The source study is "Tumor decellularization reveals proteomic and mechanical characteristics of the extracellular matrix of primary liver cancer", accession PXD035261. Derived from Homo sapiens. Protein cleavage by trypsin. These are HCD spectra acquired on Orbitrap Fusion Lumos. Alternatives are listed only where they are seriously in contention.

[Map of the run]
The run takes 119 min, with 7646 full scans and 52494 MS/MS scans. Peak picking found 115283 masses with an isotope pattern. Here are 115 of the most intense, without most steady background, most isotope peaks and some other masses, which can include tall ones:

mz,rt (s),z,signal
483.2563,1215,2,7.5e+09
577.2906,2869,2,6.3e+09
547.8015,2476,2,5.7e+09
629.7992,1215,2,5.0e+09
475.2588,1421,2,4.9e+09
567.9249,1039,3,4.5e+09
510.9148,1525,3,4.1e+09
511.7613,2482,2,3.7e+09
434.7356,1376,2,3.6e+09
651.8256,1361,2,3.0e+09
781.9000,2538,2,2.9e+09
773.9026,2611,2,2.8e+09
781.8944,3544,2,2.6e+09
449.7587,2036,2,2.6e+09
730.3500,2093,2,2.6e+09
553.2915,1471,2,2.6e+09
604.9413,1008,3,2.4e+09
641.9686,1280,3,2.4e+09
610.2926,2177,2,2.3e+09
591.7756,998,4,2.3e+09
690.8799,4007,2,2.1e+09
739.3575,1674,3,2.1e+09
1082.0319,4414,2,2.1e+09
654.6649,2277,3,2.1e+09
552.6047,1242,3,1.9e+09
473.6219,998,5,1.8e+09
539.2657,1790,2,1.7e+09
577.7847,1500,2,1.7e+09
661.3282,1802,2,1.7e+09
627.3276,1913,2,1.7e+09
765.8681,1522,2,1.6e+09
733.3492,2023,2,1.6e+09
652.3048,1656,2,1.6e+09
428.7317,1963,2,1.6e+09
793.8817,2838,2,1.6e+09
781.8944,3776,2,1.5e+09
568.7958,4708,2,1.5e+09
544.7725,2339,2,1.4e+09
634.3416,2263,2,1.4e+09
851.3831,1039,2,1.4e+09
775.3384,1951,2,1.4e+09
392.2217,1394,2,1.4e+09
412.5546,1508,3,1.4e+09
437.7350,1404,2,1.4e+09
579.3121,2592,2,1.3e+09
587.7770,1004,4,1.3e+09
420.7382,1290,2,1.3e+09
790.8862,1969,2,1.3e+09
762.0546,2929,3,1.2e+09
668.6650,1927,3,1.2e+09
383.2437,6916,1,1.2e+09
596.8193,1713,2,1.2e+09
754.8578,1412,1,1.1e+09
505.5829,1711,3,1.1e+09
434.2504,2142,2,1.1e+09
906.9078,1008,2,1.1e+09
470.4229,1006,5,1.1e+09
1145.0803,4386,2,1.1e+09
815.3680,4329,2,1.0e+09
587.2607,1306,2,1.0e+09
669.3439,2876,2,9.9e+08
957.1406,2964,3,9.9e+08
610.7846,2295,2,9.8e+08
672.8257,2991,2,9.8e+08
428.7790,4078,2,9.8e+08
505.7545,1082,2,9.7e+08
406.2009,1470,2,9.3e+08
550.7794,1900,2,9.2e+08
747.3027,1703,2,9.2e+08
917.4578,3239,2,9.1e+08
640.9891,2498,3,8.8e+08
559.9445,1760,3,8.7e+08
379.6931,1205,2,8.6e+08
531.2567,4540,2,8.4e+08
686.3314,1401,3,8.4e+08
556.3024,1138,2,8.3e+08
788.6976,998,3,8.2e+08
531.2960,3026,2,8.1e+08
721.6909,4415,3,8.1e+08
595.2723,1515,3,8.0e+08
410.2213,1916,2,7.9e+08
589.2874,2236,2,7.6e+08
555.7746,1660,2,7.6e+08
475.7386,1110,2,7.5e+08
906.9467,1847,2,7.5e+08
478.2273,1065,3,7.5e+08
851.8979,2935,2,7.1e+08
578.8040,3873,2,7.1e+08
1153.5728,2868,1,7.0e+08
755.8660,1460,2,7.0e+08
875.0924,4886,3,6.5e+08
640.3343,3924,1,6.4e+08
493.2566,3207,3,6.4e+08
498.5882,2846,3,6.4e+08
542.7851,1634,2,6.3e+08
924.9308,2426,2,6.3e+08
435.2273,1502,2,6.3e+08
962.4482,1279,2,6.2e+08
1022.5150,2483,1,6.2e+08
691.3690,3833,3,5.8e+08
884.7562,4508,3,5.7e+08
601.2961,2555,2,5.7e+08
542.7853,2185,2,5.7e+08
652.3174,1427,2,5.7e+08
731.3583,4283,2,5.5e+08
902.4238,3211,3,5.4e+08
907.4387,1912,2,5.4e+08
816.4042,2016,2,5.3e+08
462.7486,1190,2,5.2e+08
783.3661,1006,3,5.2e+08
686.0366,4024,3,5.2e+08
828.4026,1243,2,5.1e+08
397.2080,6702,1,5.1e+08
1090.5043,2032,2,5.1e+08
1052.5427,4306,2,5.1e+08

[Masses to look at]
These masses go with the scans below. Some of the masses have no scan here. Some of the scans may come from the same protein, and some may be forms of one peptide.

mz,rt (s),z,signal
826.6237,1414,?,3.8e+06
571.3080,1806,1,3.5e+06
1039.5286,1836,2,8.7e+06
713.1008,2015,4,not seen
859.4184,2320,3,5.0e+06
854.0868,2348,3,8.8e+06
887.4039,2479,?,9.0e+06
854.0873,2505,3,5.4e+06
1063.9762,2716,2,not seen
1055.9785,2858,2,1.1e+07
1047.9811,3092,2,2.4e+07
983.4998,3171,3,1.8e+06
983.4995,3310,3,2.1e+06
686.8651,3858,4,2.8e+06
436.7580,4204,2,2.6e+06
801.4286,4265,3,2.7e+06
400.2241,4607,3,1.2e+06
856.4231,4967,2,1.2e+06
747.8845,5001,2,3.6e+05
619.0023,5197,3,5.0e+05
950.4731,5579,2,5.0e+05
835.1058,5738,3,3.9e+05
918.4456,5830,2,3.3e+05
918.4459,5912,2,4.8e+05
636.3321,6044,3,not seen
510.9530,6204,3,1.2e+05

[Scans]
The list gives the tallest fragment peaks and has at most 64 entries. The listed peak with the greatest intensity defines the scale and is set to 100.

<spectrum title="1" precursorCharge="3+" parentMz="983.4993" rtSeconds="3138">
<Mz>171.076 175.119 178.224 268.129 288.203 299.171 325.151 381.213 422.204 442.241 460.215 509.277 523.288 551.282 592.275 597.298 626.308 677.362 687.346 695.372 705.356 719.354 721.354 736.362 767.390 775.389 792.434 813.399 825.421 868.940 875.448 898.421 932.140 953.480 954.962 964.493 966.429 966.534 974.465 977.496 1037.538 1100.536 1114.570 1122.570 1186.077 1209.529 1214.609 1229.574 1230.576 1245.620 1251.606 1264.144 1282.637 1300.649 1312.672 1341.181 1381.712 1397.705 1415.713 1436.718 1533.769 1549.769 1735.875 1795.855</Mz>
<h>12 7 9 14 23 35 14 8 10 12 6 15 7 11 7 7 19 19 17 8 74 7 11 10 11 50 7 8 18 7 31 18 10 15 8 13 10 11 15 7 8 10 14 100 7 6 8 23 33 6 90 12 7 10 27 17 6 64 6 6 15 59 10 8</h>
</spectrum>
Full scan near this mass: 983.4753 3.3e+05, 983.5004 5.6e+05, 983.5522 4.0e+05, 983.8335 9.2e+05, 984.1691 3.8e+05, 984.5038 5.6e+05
Marked peaks: [(171.076, "internal P[Oxidation]G"), (175.119, "y1"), (268.129, "b3"), (299.171, "internal P[Oxidation]GK"), (325.151, "b4"), (381.213, "internal PP[Oxidation]GI"), (422.204, "b5"), (442.241, "y4"), (551.282, "internal P[Oxidation]GPP[Oxidation]GI"), (592.275, "b7"), (597.298, "internal P[Oxidation]GKP[Oxidation]GQ"), (626.308, "y13^2"), (677.362, "a8"), (687.346, "b8-H2O"), (705.356, "b8"), (775.389, "y16^2"), (825.421, "y9"), (932.140, "y30^3"), (953.480, "y10"), (964.493, "y31^3"), (977.496, "precursor-H2O^3"), (1037.538, "y22^2"), (1100.536, "b13"), (1122.570, "y24^2"), (1245.620, "b28-NH3^2"), (1251.606, "y13"), (1264.144, "y27^2"), (1282.637, "b15-H2O"), (1300.649, "b15"), (1312.672, "y28^2"), (1341.181, "y29^2"), (1381.712, "b16-H2O"), (1397.705, "y30^2"), (1436.718, "y15"), (1549.769, "y16"), (1735.875, "y18")]
ID: GPP[Oxidation]GPP[Oxidation]GIP[Oxidation]GPAGISVP[Oxidation]GKP[Oxidation]GQQGPTGAP[Oxidation]GPR (prob. 0.60); else GP[Oxidation]PGPP[Oxidation]GIP[Oxidation]GPAGISVP[Oxidation]GKP[Oxidation]GQQGPTGAP[Oxidation]GPR (prob. 0.05); else something else (prob. 0.35)
Source protein: Collagen alpha-1(X) chain (COL10A1, Q03692), if the peptide is right

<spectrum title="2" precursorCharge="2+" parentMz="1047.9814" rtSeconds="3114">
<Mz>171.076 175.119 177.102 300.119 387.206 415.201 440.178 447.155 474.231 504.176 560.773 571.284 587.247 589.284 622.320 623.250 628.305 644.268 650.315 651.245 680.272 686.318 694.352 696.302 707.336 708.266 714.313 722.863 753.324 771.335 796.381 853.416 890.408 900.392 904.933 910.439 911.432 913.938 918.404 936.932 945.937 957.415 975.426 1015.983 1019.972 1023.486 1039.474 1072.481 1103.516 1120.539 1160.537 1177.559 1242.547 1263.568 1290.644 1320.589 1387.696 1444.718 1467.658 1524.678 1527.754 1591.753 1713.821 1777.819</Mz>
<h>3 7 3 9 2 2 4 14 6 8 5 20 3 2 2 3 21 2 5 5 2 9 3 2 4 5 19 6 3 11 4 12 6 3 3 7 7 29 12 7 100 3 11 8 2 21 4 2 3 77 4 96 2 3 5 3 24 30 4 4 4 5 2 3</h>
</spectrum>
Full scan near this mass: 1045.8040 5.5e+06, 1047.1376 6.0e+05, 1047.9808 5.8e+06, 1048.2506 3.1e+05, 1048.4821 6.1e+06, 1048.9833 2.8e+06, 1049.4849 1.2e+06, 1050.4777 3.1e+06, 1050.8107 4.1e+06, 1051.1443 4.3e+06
Marked peaks: [(171.076, "internal P[Oxidation]G"), (175.119, "y1"), (177.102, "a2"), (300.119, "internal P[Oxidation]GE"), (415.201, "internal M[Oxidation]GPI"), (447.155, "internal P[Oxidation]GEM[Oxidation]"), (474.231, "y4"), (504.176, "internal P[Oxidation]GEM[Oxidation]G"), (560.773, "y11^2"), (571.284, "y5"), (587.247, "b6-CH4SO"), (589.284, "y12^2"), (623.250, "a6"), (628.305, "y6"), (644.268, "b7-CH4SO"), (651.245, "b6"), (680.272, "a7"), (694.352, "y14^2"), (708.266, "b7"), (722.863, "y15^2"), (796.381, "y16^2"), (853.416, "y8"), (890.408, "a9"), (900.392, "b9-H2O"), (910.439, "y9"), (911.432, "b10-CH4SO"), (913.938, "y19-CH4SO^2"), (918.404, "b9"), (936.932, "y19-H2O^2"), (945.937, "y19^2"), (957.415, "b10-H2O"), (975.426, "b10"), (1015.983, "precursor-CH4SO^2"), (1023.486, "y10"), (1039.474, "precursor-NH3^2"), (1072.481, "b11"), (1103.516, "y11-NH3"), (1120.539, "y11"), (1160.537, "y12-NH3"), (1177.559, "y12"), (1242.547, "b13"), (1290.644, "y13"), (1387.696, "y14"), (1444.718, "y15"), (1467.658, "b15"), (1524.678, "b16"), (1527.754, "y16-CH4SO"), (1591.753, "y16"), (1713.821, "y18-CH4SO"), (1777.819, "y18")]
ID: GFP[Oxidation]GEM[Oxidation]GPIGPP[Oxidation]GPQGPP[Oxidation]GER (prob. 0.75); else something else (prob. 0.25)
Source protein: Collagen alpha-1(X) chain (COL10A1, Q03692), if the peptide is right

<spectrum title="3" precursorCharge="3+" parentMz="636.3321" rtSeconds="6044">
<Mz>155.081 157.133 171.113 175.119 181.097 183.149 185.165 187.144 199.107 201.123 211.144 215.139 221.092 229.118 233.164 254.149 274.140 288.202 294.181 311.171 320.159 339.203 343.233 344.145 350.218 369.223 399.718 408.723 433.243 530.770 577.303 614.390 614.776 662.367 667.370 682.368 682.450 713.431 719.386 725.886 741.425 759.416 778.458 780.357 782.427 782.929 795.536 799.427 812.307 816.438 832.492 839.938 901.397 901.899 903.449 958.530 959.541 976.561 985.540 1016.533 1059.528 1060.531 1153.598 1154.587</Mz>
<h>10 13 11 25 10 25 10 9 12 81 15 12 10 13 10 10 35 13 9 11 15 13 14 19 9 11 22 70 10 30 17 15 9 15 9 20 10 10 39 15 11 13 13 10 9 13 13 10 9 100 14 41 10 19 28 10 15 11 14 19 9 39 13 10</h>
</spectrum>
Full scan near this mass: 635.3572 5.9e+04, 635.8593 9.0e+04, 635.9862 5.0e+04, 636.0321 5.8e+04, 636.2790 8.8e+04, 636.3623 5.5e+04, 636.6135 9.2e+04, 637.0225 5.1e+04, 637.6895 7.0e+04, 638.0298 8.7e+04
Marked peaks: [(175.119, "y1"), (201.123, "a2"), (229.118, "b2"), (344.145, "b3"), (369.223, "y3"), (577.303, "y10^2"), (682.368, "y12^2"), (725.886, "y13^2"), (782.427, "y14^2"), (782.929, "y14^2 iso1"), (839.938, "y15^2"), (903.449, "y8"), (1016.533, "y9"), (1153.598, "y10")]
ID: DIDLSPIHIGFGC[Carbamidomethyl]IPPR (prob. 0.99)
Source protein: Cytochrome P450 2E1 (CYP2E1, P05181)

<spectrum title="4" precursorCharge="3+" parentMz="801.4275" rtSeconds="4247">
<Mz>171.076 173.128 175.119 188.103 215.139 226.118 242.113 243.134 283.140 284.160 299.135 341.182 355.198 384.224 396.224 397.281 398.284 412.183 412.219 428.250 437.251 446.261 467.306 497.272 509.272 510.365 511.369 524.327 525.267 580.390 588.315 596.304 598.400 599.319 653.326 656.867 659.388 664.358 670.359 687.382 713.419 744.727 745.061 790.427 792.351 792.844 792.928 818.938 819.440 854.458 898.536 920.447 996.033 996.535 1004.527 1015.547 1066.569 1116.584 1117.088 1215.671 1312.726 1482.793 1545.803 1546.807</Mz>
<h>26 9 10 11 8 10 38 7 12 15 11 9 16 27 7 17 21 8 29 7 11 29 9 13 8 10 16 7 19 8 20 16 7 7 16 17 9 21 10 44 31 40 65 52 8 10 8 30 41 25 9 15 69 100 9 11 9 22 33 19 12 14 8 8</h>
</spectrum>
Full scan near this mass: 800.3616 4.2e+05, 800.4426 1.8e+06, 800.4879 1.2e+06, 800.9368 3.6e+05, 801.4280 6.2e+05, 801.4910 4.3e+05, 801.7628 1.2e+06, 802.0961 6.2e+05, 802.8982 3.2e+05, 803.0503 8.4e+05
Marked peaks: [(226.118, "internal AGP"), (242.113, "internal P[Oxidation]GA"), (284.160, "b3"), (299.135, "internal GAP[Oxidation]G"), (341.182, "b4"), (355.198, "internal LP[Oxidation]GA"), (384.224, "a5"), (412.183, "internal P[Oxidation]GAP[Oxidation]G"), (412.219, "b5"), (497.272, "a6"), (509.272, "internal P[Oxidation]GIAGP"), (525.267, "b6"), (656.867, "y13^2"), (713.419, "y7"), (744.727, "y24^3"), (745.061, "y24^3 iso1"), (790.427, "y16^2"), (818.938, "y17^2"), (819.440, "y17^2 iso1"), (854.458, "y18^2"), (898.536, "y9"), (996.033, "y21^2"), (996.535, "y21^2 iso1"), (1116.584, "y24^2"), (1117.088, "y24^2 iso1"), (1215.671, "y12"), (1312.726, "y13"), (1482.793, "y15")]
ID: GLP[Oxidation]GAP[Oxidation]GIAGPP[Oxidation]GPP[Oxidation]GFGKP[Oxidation]GLP[Oxidation]GLK (prob. 0.75); else something else (prob. 0.25)
Source protein: Collagen alpha-1(X) chain (COL10A1, Q03692), if the peptide is right

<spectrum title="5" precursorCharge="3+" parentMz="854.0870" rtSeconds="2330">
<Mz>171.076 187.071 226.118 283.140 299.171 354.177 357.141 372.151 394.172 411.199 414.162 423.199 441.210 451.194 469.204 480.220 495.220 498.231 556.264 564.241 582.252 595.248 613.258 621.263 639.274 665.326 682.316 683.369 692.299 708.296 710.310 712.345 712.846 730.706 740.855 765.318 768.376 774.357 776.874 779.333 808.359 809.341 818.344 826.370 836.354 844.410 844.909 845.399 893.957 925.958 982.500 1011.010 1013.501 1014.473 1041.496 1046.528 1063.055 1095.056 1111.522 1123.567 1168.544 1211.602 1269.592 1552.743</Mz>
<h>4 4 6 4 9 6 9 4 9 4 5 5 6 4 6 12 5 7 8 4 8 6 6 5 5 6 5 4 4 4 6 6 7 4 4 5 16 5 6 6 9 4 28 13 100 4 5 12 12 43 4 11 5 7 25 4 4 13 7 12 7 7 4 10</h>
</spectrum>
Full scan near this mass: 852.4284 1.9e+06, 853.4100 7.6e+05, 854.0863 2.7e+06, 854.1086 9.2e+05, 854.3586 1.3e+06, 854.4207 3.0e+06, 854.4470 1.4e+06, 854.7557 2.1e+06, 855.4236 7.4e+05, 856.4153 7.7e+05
Marked peaks: [(187.071, "b2"), (226.118, "internal GPA"), (283.140, "internal QGP"), (299.171, "internal P[Oxidation]GK"), (354.177, "internal QGPA"), (372.151, "b4"), (441.210, "a5"), (451.194, "b5-H2O"), (469.204, "b5"), (556.264, "y11^2"), (776.874, "y16^2"), (893.957, "y19-CH4SO^2"), (925.958, "y19^2"), (982.500, "y20^2"), (1011.010, "y21^2"), (1014.473, "y10"), (1046.528, "y22^2"), (1063.055, "y23-CH4SO^2"), (1095.056, "y23^2"), (1111.522, "y11"), (1123.567, "y24^2"), (1168.544, "y12"), (1269.592, "y13"), (1552.743, "y16")]
ID: GEQGPAGLP[Oxidation]GKP[Oxidation]GLTGPP[Oxidation]GNM[Oxidation]GPQGPK (prob. 0.40); else GEQGPAGLP[Oxidation]GKP[Oxidation]GLTGPP[Oxidation]GNMGPQGP[Oxidation]K (prob. 0.20); else GEQGPAGLP[Oxidation]GKP[Oxidation]GLTGPP[Oxidation]GNMGP[Oxidation]QGPK (prob. 0.10); else something else (prob. 0.30)
Source protein: Collagen alpha-1(X) chain (COL10A1, Q03692), if the peptide is right

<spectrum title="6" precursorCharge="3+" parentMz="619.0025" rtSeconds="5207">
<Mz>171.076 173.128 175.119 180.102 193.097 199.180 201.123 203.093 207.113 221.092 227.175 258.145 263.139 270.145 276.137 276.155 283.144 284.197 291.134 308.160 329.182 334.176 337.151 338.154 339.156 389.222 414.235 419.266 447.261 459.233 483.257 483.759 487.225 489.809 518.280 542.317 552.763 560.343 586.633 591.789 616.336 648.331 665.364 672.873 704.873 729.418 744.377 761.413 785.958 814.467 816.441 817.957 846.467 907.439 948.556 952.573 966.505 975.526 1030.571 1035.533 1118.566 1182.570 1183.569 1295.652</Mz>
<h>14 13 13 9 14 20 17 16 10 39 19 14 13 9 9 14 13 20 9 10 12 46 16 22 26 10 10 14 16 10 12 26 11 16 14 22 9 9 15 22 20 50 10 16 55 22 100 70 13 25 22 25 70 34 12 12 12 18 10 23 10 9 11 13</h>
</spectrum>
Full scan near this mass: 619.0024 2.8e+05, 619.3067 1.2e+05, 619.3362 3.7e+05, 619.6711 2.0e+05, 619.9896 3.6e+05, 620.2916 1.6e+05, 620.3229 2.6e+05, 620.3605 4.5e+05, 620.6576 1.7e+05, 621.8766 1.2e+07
Marked peaks: [(193.097, "a2"), (199.180, "internal LL-CO"), (221.092, "b2"), (227.175, "internal LL"), (258.145, "y2-H2O"), (276.137, "internal M[Oxidation]K"), (276.155, "y2"), (284.197, "internal GLL"), (334.176, "b3"), (389.222, "internal LM[Oxidation]K"), (419.266, "a4"), (447.261, "b4"), (518.280, "y4"), (560.343, "b5"), (591.789, "y9^2"), (648.331, "y10^2"), (672.873, "y11-CH4SO^2"), (704.873, "y11^2"), (729.418, "y12-CH4SO^2"), (744.377, "y6"), (761.413, "y12^2"), (785.958, "y13-CH4SO^2"), (814.467, "y14-CH4SO^2"), (817.957, "y13^2"), (846.467, "y14^2"), (907.439, "y7"), (948.556, "b8"), (1035.533, "y8"), (1118.566, "y9-CH4SO"), (1182.570, "y9"), (1183.569, "y9 iso1"), (1295.652, "y10")]
ID: YGLLILM[Oxidation]KYPEIEEK (prob. 0.99)
Source protein: Cytochrome P450 2E1 (CYP2E1, P05181)

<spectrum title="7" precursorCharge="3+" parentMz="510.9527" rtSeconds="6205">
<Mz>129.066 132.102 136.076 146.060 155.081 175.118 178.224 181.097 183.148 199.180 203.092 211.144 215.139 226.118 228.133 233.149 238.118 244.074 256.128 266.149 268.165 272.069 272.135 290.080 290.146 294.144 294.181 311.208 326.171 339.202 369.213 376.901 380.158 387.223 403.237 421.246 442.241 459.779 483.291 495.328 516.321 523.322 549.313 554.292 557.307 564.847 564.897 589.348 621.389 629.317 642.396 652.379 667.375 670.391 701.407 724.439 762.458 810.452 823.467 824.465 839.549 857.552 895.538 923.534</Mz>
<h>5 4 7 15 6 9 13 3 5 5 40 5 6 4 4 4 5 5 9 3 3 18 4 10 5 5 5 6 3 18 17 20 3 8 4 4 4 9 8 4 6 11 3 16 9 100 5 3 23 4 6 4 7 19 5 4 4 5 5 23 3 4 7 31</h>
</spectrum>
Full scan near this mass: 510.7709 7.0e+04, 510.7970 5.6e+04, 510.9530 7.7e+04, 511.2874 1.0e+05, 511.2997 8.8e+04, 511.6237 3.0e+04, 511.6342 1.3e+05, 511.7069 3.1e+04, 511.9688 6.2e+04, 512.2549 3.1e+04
Marked peaks: [(175.118, "y1"), (272.069, "b2-H2O"), (272.135, "y2-H2O"), (290.080, "b2"), (290.146, "y2"), (376.901, "y9^3"), (403.237, "y6^2"), (459.779, "y7^2"), (516.321, "y8^2"), (564.847, "y9^2"), (621.389, "y10^2"), (701.407, "y11^2")]
ID: EC[Carbamidomethyl]LPLIVFLRN[Deamidated]R (prob. 0.98)
Source protein: Small ribosomal subunit protein eS4, Y isoform 1 (RPS4Y1, P22090) (or a close relative)

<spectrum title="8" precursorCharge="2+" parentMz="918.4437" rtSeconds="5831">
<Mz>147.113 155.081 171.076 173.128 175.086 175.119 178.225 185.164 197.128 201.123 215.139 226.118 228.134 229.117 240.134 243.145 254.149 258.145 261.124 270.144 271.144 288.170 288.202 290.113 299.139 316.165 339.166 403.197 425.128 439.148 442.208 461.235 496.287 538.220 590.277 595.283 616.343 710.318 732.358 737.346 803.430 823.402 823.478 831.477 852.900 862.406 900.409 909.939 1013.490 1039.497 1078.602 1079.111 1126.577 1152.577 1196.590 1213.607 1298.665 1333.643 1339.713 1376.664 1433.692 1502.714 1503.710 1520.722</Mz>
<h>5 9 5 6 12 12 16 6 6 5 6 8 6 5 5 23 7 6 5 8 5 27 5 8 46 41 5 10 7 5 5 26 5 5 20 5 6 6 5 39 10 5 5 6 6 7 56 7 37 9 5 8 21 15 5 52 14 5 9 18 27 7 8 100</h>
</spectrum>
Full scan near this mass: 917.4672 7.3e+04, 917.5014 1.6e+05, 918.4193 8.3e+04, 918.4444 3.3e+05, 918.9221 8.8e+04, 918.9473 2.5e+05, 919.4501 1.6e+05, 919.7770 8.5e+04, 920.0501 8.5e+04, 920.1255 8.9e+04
Marked peaks: [(147.113, "y1"), (173.128, "internal SL-CO"), (201.123, "internal SL"), (258.145, "y2-H2O"), (288.170, "a2"), (290.113, "internal W[Oxidation]S"), (316.165, "b2"), (403.197, "b3"), (442.208, "b4-H2O"), (461.235, "y4"), (590.277, "y5"), (710.318, "b6"), (737.346, "y6"), (823.402, "b7"), (852.900, "y14-H2O^2"), (900.409, "y7"), (909.939, "precursor-NH3^2"), (1013.490, "y8"), (1126.577, "y9"), (1196.590, "y10-NH3"), (1213.607, "y10"), (1376.664, "y11"), (1433.692, "y12"), (1502.714, "y13-H2O"), (1503.710, "y13-NH3"), (1520.722, "y13")]
ID: LW[Oxidation]SGYSLLYFEGQEK (prob. 0.75); else something else (prob. 0.25)
Source protein: Collagen alpha-2(IV) chain (COL4A2, P08572), if the peptide is right

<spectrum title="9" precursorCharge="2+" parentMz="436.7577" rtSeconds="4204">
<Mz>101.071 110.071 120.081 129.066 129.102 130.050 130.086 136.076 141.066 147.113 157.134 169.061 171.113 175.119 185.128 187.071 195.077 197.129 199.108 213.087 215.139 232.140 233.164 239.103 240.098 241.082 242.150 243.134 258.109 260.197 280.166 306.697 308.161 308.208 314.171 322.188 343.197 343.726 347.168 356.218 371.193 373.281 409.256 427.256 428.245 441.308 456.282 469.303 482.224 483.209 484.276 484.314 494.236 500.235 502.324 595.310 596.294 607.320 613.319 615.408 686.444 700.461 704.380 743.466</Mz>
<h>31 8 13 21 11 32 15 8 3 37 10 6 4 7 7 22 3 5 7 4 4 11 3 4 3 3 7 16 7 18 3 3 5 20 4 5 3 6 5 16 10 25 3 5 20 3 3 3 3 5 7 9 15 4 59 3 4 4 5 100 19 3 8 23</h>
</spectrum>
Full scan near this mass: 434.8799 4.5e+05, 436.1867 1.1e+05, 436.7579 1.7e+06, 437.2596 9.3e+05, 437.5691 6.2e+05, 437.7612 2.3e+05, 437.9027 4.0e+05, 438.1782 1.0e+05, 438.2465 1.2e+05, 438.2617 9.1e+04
Marked peaks: [(101.071, "imm. Q"), (129.102, "y1-H2O"), (130.086, "y1-NH3"), (147.113, "y1"), (215.139, "internal LE-CO"), (240.098, "b2-H2O"), (241.082, "b2-NH3"), (242.150, "internal QL"), (243.134, "internal LE"), (258.109, "b2"), (260.197, "y2"), (308.208, "y5^2"), (343.197, "a3"), (356.218, "internal LEL"), (371.193, "b3"), (373.281, "y3"), (428.245, "precursor-NH3^2"), (469.303, "internal LELL"), (482.224, "b4-H2O"), (483.209, "b4-NH3"), (484.276, "internal QLEL"), (484.314, "y4-H2O"), (500.235, "b4"), (502.324, "y4"), (595.310, "b5-H2O"), (596.294, "b5-NH3"), (613.319, "b5"), (615.408, "y5"), (743.466, "y6")]
ID: EQLELLK (prob. 0.99)
Source protein: SUN domain-containing protein 3 (SUN3, Q8TAQ9)

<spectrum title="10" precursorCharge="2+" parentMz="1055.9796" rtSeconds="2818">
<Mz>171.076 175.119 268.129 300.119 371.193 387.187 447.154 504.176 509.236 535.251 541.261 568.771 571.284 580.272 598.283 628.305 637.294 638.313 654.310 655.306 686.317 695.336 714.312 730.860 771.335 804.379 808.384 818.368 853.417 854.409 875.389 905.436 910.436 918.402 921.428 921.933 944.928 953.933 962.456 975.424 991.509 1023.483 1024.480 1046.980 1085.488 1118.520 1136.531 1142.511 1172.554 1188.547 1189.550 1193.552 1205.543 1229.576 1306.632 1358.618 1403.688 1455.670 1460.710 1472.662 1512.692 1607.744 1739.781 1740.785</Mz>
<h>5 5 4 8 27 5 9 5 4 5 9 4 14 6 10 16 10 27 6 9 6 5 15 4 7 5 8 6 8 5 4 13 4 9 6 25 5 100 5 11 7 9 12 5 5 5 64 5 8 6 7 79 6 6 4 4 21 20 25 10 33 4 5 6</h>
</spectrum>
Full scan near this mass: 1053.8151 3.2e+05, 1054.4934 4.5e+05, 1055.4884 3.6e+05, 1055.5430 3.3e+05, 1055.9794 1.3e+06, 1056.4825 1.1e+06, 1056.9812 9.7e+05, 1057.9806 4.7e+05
Marked peaks: [(171.076, "internal P[Oxidation]G"), (175.119, "y1"), (268.129, "internal P[Oxidation]GP"), (300.119, "internal P[Oxidation]GE"), (447.154, "internal P[Oxidation]GEM[Oxidation]"), (504.176, "internal P[Oxidation]GEM[Oxidation]G"), (509.236, "internal P[Oxidation]P[Oxidation]GPQ"), (568.771, "y11^2"), (571.284, "y5"), (628.305, "y6"), (730.860, "y15^2"), (804.379, "y16^2"), (853.417, "y8"), (854.409, "b9-CH4SO"), (910.436, "y9"), (918.402, "b9"), (921.933, "y19-CH4SO^2"), (944.928, "y19-H2O^2"), (953.933, "y19^2"), (975.424, "b10"), (1023.483, "y10"), (1024.480, "y10 iso1"), (1046.980, "precursor-H2O^2"), (1118.520, "y11-H2O"), (1136.531, "y11"), (1193.552, "y12"), (1306.632, "y13"), (1403.688, "y14"), (1460.710, "y15"), (1607.744, "y16")]
ID: GFP[Oxidation]GEM[Oxidation]GPIGP[Oxidation]P[Oxidation]GPQGPP[Oxidation]GER (prob. 0.65); else something else (prob. 0.35)
Source protein: Collagen alpha-1(X) chain (COL10A1, Q03692), if the peptide is right

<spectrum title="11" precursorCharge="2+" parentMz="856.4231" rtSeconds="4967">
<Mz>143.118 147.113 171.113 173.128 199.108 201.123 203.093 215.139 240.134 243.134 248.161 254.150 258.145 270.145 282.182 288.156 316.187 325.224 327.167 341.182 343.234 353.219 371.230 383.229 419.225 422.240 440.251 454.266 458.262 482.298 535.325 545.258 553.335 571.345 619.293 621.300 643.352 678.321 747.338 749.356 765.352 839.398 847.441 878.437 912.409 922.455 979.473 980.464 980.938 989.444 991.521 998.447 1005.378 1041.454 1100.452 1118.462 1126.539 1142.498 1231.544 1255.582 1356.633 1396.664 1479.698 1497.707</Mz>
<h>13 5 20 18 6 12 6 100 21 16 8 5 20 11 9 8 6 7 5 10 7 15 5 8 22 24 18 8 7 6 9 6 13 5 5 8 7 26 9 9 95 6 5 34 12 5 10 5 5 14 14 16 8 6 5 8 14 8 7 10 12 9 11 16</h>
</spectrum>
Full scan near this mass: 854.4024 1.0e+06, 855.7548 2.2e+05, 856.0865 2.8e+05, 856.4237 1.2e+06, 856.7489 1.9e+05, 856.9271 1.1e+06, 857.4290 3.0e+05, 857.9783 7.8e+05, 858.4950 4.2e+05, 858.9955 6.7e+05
Marked peaks: [(215.139, "y2"), (243.134, "b2"), (316.187, "y3"), (619.293, "y11-H2O^2"), (749.356, "b13^2"), (922.455, "y8"), (979.473, "y9"), (1126.539, "y10"), (1255.582, "y11"), (1356.633, "y12"), (1396.664, "b12"), (1479.698, "b13-H2O"), (1497.707, "b13")]
ID: ELLTEFGYKGEETPV (prob. 0.99)
Source protein: Elongation factor Tu, mitochondrial (TUFM, P49411)

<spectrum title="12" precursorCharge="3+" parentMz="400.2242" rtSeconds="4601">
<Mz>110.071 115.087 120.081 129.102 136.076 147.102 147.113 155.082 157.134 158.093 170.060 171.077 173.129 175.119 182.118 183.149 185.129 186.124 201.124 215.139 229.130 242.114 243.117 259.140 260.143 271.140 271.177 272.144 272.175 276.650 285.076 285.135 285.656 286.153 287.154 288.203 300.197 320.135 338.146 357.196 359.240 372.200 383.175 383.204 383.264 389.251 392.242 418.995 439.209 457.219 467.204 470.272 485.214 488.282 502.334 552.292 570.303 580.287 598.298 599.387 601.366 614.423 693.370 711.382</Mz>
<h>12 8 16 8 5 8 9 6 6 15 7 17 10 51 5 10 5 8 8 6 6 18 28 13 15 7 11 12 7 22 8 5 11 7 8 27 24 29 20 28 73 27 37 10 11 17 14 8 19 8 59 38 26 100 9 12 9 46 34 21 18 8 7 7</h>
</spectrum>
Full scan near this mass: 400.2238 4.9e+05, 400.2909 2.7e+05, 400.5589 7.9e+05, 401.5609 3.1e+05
Marked peaks: [(110.071, "imm. H"), (120.081, "imm. F"), (157.134, "internal AL-CO"), (158.093, "y1-NH3"), (175.119, "y1"), (185.129, "internal AL"), (271.177, "y2-NH3"), (285.135, "internal HF"), (288.203, "y2"), (320.135, "b3-H2O"), (338.146, "b3"), (359.240, "y3"), (457.219, "a4"), (467.204, "b4-H2O"), (470.272, "y4-H2O"), (485.214, "b4"), (488.282, "y4"), (570.303, "a5"), (580.287, "b5-H2O"), (598.298, "b5"), (601.366, "y5"), (693.370, "b6-H2O"), (711.382, "b6")]
ID: EAHFLLEALR (prob. 0.99)
Source protein: Cytochrome P450 2E1 (CYP2E1, P05181)

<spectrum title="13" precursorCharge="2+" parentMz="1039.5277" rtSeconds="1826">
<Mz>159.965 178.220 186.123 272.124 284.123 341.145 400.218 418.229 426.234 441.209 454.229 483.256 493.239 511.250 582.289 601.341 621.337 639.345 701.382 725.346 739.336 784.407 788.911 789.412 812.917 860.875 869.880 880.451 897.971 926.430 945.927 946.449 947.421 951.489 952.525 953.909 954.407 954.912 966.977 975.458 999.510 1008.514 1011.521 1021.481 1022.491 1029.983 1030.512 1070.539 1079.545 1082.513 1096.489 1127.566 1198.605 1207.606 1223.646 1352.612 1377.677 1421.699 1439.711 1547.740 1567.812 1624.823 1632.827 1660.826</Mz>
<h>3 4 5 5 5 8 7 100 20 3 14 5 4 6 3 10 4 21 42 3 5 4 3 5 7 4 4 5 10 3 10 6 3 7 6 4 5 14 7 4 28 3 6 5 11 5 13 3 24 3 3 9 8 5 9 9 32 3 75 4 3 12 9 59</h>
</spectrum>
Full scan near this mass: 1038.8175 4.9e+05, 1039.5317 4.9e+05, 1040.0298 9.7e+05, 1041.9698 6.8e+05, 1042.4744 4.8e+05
Marked peaks: [(186.123, "internal GK"), (272.124, "internal P[Oxidation]GT"), (284.123, "b3"), (341.145, "b4"), (400.218, "y4-H2O"), (418.229, "y4"), (426.234, "a5"), (441.209, "internal P[Oxidation]GAAGA"), (454.229, "b5"), (483.256, "a6"), (493.239, "b6-H2O"), (511.250, "b6"), (582.289, "internal P[Oxidation]GQP[Oxidation]GI"), (621.337, "b7-H2O"), (639.345, "b7"), (701.382, "y7"), (784.407, "y17^2"), (812.917, "y18^2"), (880.451, "b10"), (897.971, "y20^2"), (951.489, "b11"), (999.510, "y10"), (1008.514, "b12"), (1070.539, "y11"), (1079.545, "b13"), (1127.566, "y12"), (1198.605, "y13"), (1377.677, "b16"), (1421.699, "y16-H2O"), (1439.711, "y16"), (1547.740, "b18"), (1567.812, "y17"), (1624.823, "y18"), (1632.827, "a19"), (1660.826, "b19")]
ID: GPEGIGKP[Oxidation]GAAGAP[Oxidation]GQP[Oxidation]GIP[Oxidation]GTK (prob. 0.70); else something else (prob. 0.30)
Source protein: Collagen alpha-1(X) chain (COL10A1, Q03692), if the peptide is right

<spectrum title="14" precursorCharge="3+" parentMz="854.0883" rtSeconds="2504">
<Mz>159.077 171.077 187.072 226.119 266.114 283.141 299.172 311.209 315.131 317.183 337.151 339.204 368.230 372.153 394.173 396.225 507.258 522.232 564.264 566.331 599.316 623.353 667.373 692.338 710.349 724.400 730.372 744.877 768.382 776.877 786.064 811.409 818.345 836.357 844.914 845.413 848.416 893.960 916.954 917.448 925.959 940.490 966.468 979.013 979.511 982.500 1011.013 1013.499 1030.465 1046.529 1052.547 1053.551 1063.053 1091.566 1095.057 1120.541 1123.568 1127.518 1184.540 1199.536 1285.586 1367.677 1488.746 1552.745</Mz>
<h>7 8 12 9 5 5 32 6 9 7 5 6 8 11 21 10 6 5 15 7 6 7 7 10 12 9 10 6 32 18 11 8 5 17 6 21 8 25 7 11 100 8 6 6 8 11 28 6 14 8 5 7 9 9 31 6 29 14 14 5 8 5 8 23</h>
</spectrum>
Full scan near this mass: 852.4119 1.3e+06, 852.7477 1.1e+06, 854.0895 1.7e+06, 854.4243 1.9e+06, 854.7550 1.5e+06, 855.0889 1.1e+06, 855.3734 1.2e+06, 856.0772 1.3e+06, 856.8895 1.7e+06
Marked peaks: [(159.077, "a2"), (171.077, "internal P[Oxidation]G"), (187.072, "b2"), (226.119, "internal PQ"), (283.141, "internal QGP"), (299.172, "y3-H2O"), (315.131, "b3"), (317.183, "y3"), (339.204, "internal PAGL"), (372.153, "b4"), (396.225, "internal P[Oxidation]GKP"), (522.232, "b6-H2O"), (564.264, "y11^2"), (566.331, "internal P[Oxidation]GKPGL"), (599.316, "y6"), (692.338, "b8-H2O"), (710.349, "b8"), (744.877, "y16-CH4SO^2"), (776.877, "y16^2"), (848.416, "precursor-NH3^3"), (893.960, "y19-CH4SO^2"), (916.954, "y19-H2O^2"), (917.448, "y19-NH3^2"), (925.959, "y19^2"), (966.468, "y10-CH4SO"), (979.013, "y21-CH4SO^2"), (979.511, "y21-CH4SO^2 iso1"), (982.500, "y20^2"), (1011.013, "y21^2"), (1030.465, "y10"), (1046.529, "y22^2"), (1063.053, "y23-CH4SO^2"), (1091.566, "y24-CH4SO^2"), (1095.057, "y23^2"), (1120.541, "y12-CH4SO"), (1123.568, "y24^2"), (1127.518, "y11"), (1184.540, "y12"), (1285.586, "y13"), (1488.746, "y16-CH4SO"), (1552.745, "y16")]
ID: GEQGPAGLP[Oxidation]GKPGLTGPP[Oxidation]GNM[Oxidation]GPQGP[Oxidation]K (prob. 0.70); else something else (prob. 0.30)
Source protein: Collagen alpha-1(X) chain (COL10A1, Q03692), if the peptide is right

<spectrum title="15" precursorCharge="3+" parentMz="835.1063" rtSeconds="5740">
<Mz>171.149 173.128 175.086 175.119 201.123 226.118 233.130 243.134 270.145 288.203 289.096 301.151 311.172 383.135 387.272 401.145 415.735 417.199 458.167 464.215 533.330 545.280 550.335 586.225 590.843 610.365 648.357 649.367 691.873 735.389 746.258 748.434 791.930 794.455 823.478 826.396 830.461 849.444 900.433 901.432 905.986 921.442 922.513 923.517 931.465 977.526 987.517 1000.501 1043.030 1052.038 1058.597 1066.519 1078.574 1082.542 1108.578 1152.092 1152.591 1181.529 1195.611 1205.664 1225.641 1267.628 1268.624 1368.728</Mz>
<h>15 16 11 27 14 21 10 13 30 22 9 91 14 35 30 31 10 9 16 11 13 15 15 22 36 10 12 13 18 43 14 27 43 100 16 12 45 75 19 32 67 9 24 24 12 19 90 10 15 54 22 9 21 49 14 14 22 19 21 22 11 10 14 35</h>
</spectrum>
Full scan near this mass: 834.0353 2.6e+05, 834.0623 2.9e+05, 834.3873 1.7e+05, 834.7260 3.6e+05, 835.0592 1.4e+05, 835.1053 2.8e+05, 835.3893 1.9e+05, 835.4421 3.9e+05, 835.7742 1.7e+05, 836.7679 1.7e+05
Marked peaks: [(173.128, "a2"), (175.119, "y1"), (201.123, "b2"), (226.118, "internal PAG"), (270.145, "b3-H2O"), (417.199, "internal SSLE"), (533.330, "y10^2"), (590.843, "y11^2"), (610.365, "y6"), (648.357, "y12^2"), (691.873, "y13^2"), (735.389, "y14^2"), (791.930, "y15^2"), (849.444, "y16^2"), (905.986, "y17^2"), (987.517, "y18^2"), (1043.030, "y19-H2O^2"), (1052.038, "y19^2"), (1108.578, "y20^2"), (1152.092, "y21^2"), (1152.591, "y21^2 iso1"), (1195.611, "y22^2")]
ID: LSSLEYLDLSSN[Deamidated]N[Deamidated]LSRVPAGLPR (prob. 0.99)
Source protein: Podocan (PODN, Q7Z5L7)

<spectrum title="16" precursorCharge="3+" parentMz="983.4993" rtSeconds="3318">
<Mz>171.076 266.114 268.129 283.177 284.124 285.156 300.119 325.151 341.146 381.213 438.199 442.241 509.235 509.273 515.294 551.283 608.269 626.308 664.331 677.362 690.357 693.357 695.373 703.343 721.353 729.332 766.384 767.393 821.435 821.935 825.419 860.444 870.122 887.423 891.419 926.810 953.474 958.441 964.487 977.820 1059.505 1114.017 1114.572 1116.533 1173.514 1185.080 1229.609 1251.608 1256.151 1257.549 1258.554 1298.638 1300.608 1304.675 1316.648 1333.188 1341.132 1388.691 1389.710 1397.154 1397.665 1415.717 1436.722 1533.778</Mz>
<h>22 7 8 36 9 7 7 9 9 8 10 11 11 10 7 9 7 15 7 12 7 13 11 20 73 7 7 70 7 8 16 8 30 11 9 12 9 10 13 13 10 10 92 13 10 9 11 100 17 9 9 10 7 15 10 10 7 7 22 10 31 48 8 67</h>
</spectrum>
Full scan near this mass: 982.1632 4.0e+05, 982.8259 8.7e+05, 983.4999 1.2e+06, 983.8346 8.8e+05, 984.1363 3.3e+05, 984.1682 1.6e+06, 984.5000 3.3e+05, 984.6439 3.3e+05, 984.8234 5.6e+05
Marked peaks: [(171.076, "b2"), (266.114, "b3-H2O"), (268.129, "internal P[Oxidation]GP"), (283.177, "internal PGK"), (284.124, "b3"), (325.151, "internal GPP[Oxidation]G"), (341.146, "b4"), (381.213, "internal PP[Oxidation]GI"), (438.199, "b5"), (442.241, "y4"), (509.273, "internal P[Oxidation]GPAGI"), (551.283, "internal P[Oxidation]GPP[Oxidation]GI"), (608.269, "b7"), (626.308, "y13^2"), (690.357, "y14^2"), (693.357, "a8"), (703.343, "b8-H2O"), (721.353, "b8"), (767.393, "y16^2"), (825.419, "y9"), (860.444, "y18^2"), (891.419, "b10"), (926.810, "y30^3"), (953.474, "y10"), (964.487, "y31^3"), (977.820, "precursor-NH3^3"), (1059.505, "b12"), (1114.572, "y24^2"), (1116.533, "b13"), (1229.609, "b14"), (1251.608, "y13"), (1256.151, "y27^2"), (1298.638, "b15-H2O"), (1304.675, "y28^2"), (1316.648, "b15"), (1333.188, "y29^2"), (1389.710, "y30^2"), (1415.717, "b16"), (1436.722, "y15"), (1533.778, "y16")]
ID: GP[Oxidation]P[Oxidation]GPP[Oxidation]GIP[Oxidation]GPAGISVPGKP[Oxidation]GQQGPTGAP[Oxidation]GPR (prob. 0.70); else something else (prob. 0.30)
Source protein: Collagen alpha-1(X) chain (COL10A1, Q03692), if the peptide is right

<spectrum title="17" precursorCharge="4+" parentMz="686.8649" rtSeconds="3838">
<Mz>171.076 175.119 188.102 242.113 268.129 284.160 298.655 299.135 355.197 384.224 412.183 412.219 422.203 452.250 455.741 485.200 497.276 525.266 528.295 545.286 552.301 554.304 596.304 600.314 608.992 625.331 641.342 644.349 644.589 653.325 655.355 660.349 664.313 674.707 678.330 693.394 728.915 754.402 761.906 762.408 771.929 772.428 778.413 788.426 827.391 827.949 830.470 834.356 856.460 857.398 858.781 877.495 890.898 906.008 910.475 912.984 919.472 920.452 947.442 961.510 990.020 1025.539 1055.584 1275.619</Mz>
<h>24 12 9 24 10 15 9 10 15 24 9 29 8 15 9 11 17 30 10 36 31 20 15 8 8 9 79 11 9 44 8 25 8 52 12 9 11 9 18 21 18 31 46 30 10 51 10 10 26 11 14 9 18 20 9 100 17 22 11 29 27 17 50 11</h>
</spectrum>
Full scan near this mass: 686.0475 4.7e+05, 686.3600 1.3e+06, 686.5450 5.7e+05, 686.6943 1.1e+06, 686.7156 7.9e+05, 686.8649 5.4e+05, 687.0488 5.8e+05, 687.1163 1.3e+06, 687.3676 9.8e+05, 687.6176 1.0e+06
Marked peaks: [(171.076, "internal P[Oxidation]G"), (175.119, "y1"), (242.113, "internal P[Oxidation]GA"), (268.129, "internal GPP[Oxidation]"), (284.160, "b3"), (299.135, "internal GAP[Oxidation]G"), (355.197, "internal LP[Oxidation]GA"), (384.224, "a5"), (412.183, "internal P[Oxidation]GAP[Oxidation]G"), (412.219, "b5"), (525.266, "b6"), (528.295, "y10^2"), (552.301, "y16^3"), (600.314, "internal PP[Oxidation]GFGK"), (608.992, "y18^3"), (641.342, "y19^3"), (660.349, "y20^3"), (772.428, "y7"), (778.413, "y24^3"), (827.949, "y16^2"), (856.460, "y17^2"), (858.781, "y27^3"), (912.984, "y18^2"), (961.510, "y19^2"), (990.020, "y20^2"), (1025.539, "y21^2"), (1055.584, "y10")]
ID: GLP[Oxidation]GAP[Oxidation]GIAGPP[Oxidation]GPP[Oxidation]GFGKP[Oxidation]GLP[Oxidation]GLKGER (prob. 0.35); else something else (prob. 0.65)
Source protein: Collagen alpha-1(X) chain (COL10A1, Q03692), if the peptide is right

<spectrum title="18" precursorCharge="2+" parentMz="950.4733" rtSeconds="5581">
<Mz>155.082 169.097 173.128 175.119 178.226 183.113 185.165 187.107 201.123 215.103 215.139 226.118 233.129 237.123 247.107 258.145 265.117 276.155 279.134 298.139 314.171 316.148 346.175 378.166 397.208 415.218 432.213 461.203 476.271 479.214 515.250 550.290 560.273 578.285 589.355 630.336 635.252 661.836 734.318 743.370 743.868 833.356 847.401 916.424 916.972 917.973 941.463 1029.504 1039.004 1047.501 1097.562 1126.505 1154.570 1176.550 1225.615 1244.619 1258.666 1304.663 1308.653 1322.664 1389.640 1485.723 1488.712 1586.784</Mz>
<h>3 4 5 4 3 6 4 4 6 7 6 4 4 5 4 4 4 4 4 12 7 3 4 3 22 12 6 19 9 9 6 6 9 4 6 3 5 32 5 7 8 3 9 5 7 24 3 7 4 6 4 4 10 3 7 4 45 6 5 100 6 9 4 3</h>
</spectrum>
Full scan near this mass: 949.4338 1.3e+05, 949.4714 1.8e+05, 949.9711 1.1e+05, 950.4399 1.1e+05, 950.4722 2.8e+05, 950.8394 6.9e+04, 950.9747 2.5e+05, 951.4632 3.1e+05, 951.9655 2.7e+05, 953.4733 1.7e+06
Marked peaks: [(169.097, "internal PA"), (173.128, "internal VT-CO"), (183.113, "internal VT-H2O"), (187.107, "a2"), (201.123, "internal VT"), (215.103, "b2"), (226.118, "internal PAG"), (237.123, "internal TY-CO"), (247.107, "internal TY-H2O"), (258.145, "y2-H2O"), (265.117, "internal TY"), (276.155, "y2"), (298.139, "internal DVT-H2O"), (314.171, "b3"), (316.148, "internal DVT"), (397.208, "b4-H2O"), (415.218, "b4"), (476.271, "y4"), (479.214, "internal DVTY"), (550.290, "a5"), (560.273, "b5-H2O"), (578.285, "b5"), (589.355, "y5"), (635.252, "internal PAGFM[Oxidation]D"), (661.836, "y12^2"), (743.370, "y13^2"), (743.868, "y13^2 iso1"), (941.463, "precursor-H2O^2"), (1097.562, "y9"), (1154.570, "y10"), (1225.615, "y11"), (1258.666, "y12-CH4SO"), (1304.663, "y12-H2O"), (1322.664, "y12"), (1485.723, "y13"), (1586.784, "y14")]
ID: VDVTYPAGFM[Oxidation]DVISIEK (prob. 0.99)
Source protein: Small ribosomal subunit protein eS4, Y isoform 1 (RPS4Y1, P22090)

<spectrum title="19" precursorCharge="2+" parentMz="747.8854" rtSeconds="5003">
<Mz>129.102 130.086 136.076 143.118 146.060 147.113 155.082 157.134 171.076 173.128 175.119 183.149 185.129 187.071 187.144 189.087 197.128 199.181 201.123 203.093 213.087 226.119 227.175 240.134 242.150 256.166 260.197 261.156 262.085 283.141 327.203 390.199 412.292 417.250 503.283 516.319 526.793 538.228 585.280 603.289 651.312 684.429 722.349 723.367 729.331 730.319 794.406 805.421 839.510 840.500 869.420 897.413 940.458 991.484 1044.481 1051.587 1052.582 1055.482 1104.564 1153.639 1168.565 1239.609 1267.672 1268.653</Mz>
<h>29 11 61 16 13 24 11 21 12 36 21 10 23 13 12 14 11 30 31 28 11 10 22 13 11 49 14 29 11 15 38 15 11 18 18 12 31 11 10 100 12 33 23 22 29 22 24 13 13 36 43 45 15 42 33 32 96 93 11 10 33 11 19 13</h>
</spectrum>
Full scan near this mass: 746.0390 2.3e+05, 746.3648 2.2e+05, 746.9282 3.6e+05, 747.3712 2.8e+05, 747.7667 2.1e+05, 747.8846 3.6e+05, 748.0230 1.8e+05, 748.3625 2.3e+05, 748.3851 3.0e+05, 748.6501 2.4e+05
Marked peaks: [(157.134, "a2"), (175.119, "y1"), (185.129, "b2"), (256.166, "b3"), (327.203, "b4"), (538.228, "y4"), (651.312, "y5"), (722.349, "y6"), (805.421, "y7-CH4SO"), (869.420, "y7"), (940.458, "y8"), (991.484, "y9-CH4SO"), (1055.482, "y9"), (1104.564, "y10-CH4SO"), (1168.565, "y10"), (1239.609, "y11")]
ID: ALAALDAFALN[Deamidated]M[Oxidation]TR (prob. 0.95)
Source protein: Carbohydrate sulfotransferase 7 (CHST7, Q9NS84)

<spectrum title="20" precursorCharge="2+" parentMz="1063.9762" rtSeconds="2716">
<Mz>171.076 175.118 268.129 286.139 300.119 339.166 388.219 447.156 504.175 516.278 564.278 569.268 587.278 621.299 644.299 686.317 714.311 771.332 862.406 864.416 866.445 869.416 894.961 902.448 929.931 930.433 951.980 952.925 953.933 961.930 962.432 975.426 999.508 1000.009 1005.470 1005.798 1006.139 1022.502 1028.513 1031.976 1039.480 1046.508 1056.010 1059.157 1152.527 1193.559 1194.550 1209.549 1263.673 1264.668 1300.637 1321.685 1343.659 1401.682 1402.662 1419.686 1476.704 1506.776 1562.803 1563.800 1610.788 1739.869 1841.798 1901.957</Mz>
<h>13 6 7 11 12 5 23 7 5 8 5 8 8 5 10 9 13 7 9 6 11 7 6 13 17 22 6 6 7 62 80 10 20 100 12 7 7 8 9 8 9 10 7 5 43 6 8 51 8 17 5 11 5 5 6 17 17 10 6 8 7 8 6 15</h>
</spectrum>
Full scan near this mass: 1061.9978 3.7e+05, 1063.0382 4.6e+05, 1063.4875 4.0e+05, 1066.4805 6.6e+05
Marked peaks: [(175.118, "y1"), (268.129, "internal P[Oxidation]GP"), (300.119, "internal P[Oxidation]GE"), (447.156, "internal P[Oxidation]GEM[Oxidation]"), (504.175, "internal P[Oxidation]GEM[Oxidation]G"), (569.268, "y5-H2O"), (587.278, "y5"), (644.299, "y6"), (869.416, "y8"), (929.931, "y19-CH4SO^2"), (930.433, "y19-CH4SO^2 iso1"), (952.925, "y19-H2O^2"), (961.930, "y19^2"), (962.432, "y19^2 iso1"), (975.426, "b10"), (1031.976, "precursor-CH4SO^2"), (1039.480, "y10"), (1152.527, "y11"), (1194.550, "b13-CH4SO"), (1209.549, "y12"), (1401.682, "y14-H2O"), (1402.662, "y14-NH3"), (1419.686, "y14"), (1476.704, "y15")]
ID: GFP[Oxidation]GEM[Oxidation]GPIGP[Oxidation]P[Oxidation]GPQGP[Oxidation]P[Oxidation]GER (prob. 0.70); else something else (prob. 0.30)
Source protein: Collagen alpha-1(X) chain (COL10A1, Q03692), if the peptide is right

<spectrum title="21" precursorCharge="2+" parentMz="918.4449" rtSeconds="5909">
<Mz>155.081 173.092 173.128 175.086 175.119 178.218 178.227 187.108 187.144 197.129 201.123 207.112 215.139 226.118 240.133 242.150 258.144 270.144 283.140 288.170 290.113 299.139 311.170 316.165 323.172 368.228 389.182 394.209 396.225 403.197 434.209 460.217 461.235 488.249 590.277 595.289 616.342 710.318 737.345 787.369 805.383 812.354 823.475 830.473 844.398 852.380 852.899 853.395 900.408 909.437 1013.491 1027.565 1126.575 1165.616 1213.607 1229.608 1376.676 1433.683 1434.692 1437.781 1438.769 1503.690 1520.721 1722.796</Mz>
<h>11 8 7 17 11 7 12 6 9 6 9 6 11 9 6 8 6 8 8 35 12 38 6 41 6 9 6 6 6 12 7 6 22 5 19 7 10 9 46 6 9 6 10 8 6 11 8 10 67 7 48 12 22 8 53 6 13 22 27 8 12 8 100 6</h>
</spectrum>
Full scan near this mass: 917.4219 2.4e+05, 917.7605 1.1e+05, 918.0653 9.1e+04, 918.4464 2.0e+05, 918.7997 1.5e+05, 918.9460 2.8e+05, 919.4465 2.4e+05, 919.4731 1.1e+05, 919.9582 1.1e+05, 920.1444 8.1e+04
Marked peaks: [(173.128, "internal SL-CO"), (201.123, "internal SL"), (258.144, "y2-H2O"), (288.170, "a2"), (290.113, "internal W[Oxidation]S"), (316.165, "b2"), (403.197, "b3"), (460.217, "b4"), (461.235, "y4"), (590.277, "y5"), (710.318, "b6"), (737.345, "y6"), (805.383, "b7-H2O"), (852.899, "y14-H2O^2"), (853.395, "y14-NH3^2"), (900.408, "y7"), (909.437, "precursor-H2O^2"), (1013.491, "y8"), (1126.575, "y9"), (1213.607, "y10"), (1376.676, "y11"), (1433.683, "y12"), (1434.692, "y12 iso1"), (1503.690, "y13-NH3"), (1520.721, "y13"), (1722.796, "y14")]
ID: LW[Oxidation]SGYSLLYFEGQEK (prob. 0.90)
Source protein: Collagen alpha-2(IV) chain (COL4A2, P08572)

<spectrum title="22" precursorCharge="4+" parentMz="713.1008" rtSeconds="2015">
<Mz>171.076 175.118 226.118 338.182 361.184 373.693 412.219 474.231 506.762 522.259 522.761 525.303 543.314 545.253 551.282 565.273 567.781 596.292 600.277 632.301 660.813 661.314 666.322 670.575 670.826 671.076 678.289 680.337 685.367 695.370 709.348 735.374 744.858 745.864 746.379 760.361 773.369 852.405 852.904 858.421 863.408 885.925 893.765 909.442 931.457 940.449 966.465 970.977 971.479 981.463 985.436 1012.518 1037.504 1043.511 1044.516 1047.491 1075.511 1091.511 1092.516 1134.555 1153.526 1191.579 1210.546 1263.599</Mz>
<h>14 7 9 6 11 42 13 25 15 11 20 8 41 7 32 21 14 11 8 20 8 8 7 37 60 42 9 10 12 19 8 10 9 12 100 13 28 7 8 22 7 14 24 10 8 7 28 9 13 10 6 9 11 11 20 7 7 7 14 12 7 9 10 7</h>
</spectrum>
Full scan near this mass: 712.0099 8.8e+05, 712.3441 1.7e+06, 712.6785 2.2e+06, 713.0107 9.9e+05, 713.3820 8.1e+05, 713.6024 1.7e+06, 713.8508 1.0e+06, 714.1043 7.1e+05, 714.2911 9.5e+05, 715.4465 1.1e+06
Marked peaks: [(175.118, "y1"), (361.184, "y3"), (565.273, "b6"), (567.781, "y11^2"), (596.292, "y12^2"), (670.575, "y28^4"), (670.826, "y28^4 iso1"), (671.076, "y28^4 iso2"), (680.337, "y14^2"), (735.374, "b8"), (745.864, "b16^2"), (852.405, "y18^2"), (852.904, "y18^2 iso1"), (858.421, "b19^2"), (893.765, "y28^3"), (931.457, "y29^3"), (1134.555, "y11"), (1191.579, "y12")]
ID: GIP[Oxidation]GSHGLP[Oxidation]GP[Oxidation]KGETGPAGP[Oxidation]AGYP[Oxidation]GAKGER (prob. 0.35); else something else (prob. 0.65)
Source protein: Collagen alpha-1(X) chain (COL10A1, Q03692), if the peptide is right

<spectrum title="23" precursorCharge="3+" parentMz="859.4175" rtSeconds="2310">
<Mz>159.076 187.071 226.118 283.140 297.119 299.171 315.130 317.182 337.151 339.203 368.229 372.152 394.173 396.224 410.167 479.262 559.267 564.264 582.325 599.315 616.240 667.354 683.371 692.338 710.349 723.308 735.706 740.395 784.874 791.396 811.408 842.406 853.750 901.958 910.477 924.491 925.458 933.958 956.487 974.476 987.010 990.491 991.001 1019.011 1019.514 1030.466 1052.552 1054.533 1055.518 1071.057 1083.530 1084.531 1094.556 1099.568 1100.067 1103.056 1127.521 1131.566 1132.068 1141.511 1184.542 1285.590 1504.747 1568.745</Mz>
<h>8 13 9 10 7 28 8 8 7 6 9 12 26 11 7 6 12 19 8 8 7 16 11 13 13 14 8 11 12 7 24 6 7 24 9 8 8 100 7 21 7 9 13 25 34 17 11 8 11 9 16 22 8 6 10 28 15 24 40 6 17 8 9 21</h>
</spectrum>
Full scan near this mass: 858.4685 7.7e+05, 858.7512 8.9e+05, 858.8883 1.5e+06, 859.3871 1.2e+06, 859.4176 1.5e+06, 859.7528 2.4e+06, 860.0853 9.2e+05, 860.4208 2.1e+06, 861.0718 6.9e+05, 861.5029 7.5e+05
Marked peaks: [(159.076, "a2"), (187.071, "b2"), (226.118, "internal PQ"), (283.140, "internal QGP"), (297.119, "b3-H2O"), (299.171, "y3-H2O"), (315.130, "b3"), (317.182, "y3"), (339.203, "internal PAGL"), (372.152, "b4"), (564.264, "y11^2"), (582.325, "internal P[Oxidation]GKP[Oxidation]GL"), (599.315, "y6"), (692.338, "b8-H2O"), (710.349, "b8"), (784.874, "y16^2"), (853.750, "precursor-NH3^3"), (901.958, "y19-CH4SO^2"), (933.958, "y19^2"), (987.010, "y21-CH4SO^2"), (990.491, "y20^2"), (991.001, "y20^2 iso1"), (1019.011, "y21^2"), (1019.514, "y21^2 iso1"), (1030.466, "y10"), (1054.533, "y22^2"), (1071.057, "y23-CH4SO^2"), (1099.568, "y24-CH4SO^2"), (1100.067, "y24-CH4SO^2 iso1"), (1103.056, "y23^2"), (1127.521, "y11"), (1131.566, "y24^2"), (1132.068, "y24^2 iso1"), (1184.542, "y12"), (1285.590, "y13"), (1504.747, "y16-CH4SO"), (1568.745, "y16")]
ID: GEQGPAGLP[Oxidation]GKP[Oxidation]GLTGPP[Oxidation]GNM[Oxidation]GPQGP[Oxidation]K (prob. 0.70); else something else (prob. 0.30)
Source protein: Collagen alpha-1(X) chain (COL10A1, Q03692), if the peptide is right

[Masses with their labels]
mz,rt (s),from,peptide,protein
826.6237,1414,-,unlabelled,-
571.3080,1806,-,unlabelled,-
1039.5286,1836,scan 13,GPEGIGKP[Oxidation]GAAGAP[Oxidation]GQP[Oxidation]GIP[Oxidation]GTK (uncertain),"COL10A1, if the peptide is right"
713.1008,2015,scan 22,GIP[Oxidation]GSHGLP[Oxidation]GP[Oxidation]KGETGPAGP[Oxidation]AGYP[Oxidation]GAKGER (only a guess),"COL10A1, if the peptide is right"
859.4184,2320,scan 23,GEQGPAGLP[Oxidation]GKP[Oxidation]GLTGPP[Oxidation]GNM[Oxidation]GPQGP[Oxidation]K (uncertain),"COL10A1, if the peptide is right"
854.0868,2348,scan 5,GEQGPAGLP[Oxidation]GKP[Oxidation]GLTGPP[Oxidation]GNM[Oxidation]GPQGPK (only a guess),"COL10A1, if the peptide is right"
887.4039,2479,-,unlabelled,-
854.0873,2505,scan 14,GEQGPAGLP[Oxidation]GKPGLTGPP[Oxidation]GNM[Oxidation]GPQGP[Oxidation]K (uncertain),"COL10A1, if the peptide is right"
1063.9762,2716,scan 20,GFP[Oxidation]GEM[Oxidation]GPIGP[Oxidation]P[Oxidation]GPQGP[Oxidation]P[Oxidation]GER (uncertain),"COL10A1, if the peptide is right"
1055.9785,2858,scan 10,GFP[Oxidation]GEM[Oxidation]GPIGP[Oxidation]P[Oxidation]GPQGPP[Oxidation]GER (uncertain),"COL10A1, if the peptide is right"
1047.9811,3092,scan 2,GFP[Oxidation]GEM[Oxidation]GPIGPP[Oxidation]GPQGPP[Oxidation]GER (uncertain),"COL10A1, if the peptide is right"
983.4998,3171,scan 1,GPP[Oxidation]GPP[Oxidation]GIP[Oxidation]GPAGISVP[Oxidation]GKP[Oxidation]GQQGPTGAP[Oxidation]GPR (uncertain),"COL10A1, if the peptide is right"
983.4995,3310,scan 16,GP[Oxidation]P[Oxidation]GPP[Oxidation]GIP[Oxidation]GPAGISVPGKP[Oxidation]GQQGPTGAP[Oxidation]GPR (uncertain),"COL10A1, if the peptide is right"
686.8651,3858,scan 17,GLP[Oxidation]GAP[Oxidation]GIAGPP[Oxidation]GPP[Oxidation]GFGKP[Oxidation]GLP[Oxidation]GLKGER (only a guess),"COL10A1, if the peptide is right"
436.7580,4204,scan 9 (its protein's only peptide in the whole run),EQLELLK,SUN3 (rests on one peptide)
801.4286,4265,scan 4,GLP[Oxidation]GAP[Oxidation]GIAGPP[Oxidation]GPP[Oxidation]GFGKP[Oxidation]GLP[Oxidation]GLK (uncertain),"COL10A1, if the peptide is right"
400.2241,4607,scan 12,EAHFLLEALR,CYP2E1
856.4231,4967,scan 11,ELLTEFGYKGEETPV,TUFM
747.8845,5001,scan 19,ALAALDAFALN[Deamidated]M[Oxidation]TR,CHST7
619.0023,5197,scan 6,YGLLILM[Oxidation]KYPEIEEK,CYP2E1
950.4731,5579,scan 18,VDVTYPAGFM[Oxidation]DVISIEK,RPS4Y1
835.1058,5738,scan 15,LSSLEYLDLSSN[Deamidated]N[Deamidated]LSRVPAGLPR,PODN
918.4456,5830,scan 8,LW[Oxidation]SGYSLLYFEGQEK (uncertain),"COL4A2, if the peptide is right"
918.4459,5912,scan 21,LW[Oxidation]SGYSLLYFEGQEK,COL4A2
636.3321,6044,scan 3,DIDLSPIHIGFGC[Carbamidomethyl]IPPR,CYP2E1
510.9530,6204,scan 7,EC[Carbamidomethyl]LPLIVFLRN[Deamidated]R,RPS4Y1 (or a close relative)

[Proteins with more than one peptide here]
- Scans 3, 6 and 12: 3 peptides of Cytochrome P450 2E1 (CYP2E1, P05181). These scans cover residues 150-159, 310-324 and 468-484 of its 493 residues.
- Scans 7 and 18: 2 peptides of Small ribosomal subunit protein eS4, Y isoform 1 (RPS4Y1, P22090). These scans cover residues 40-51 and 78-94 of its 263 residues. 1 of the peptides could also come from a close relative.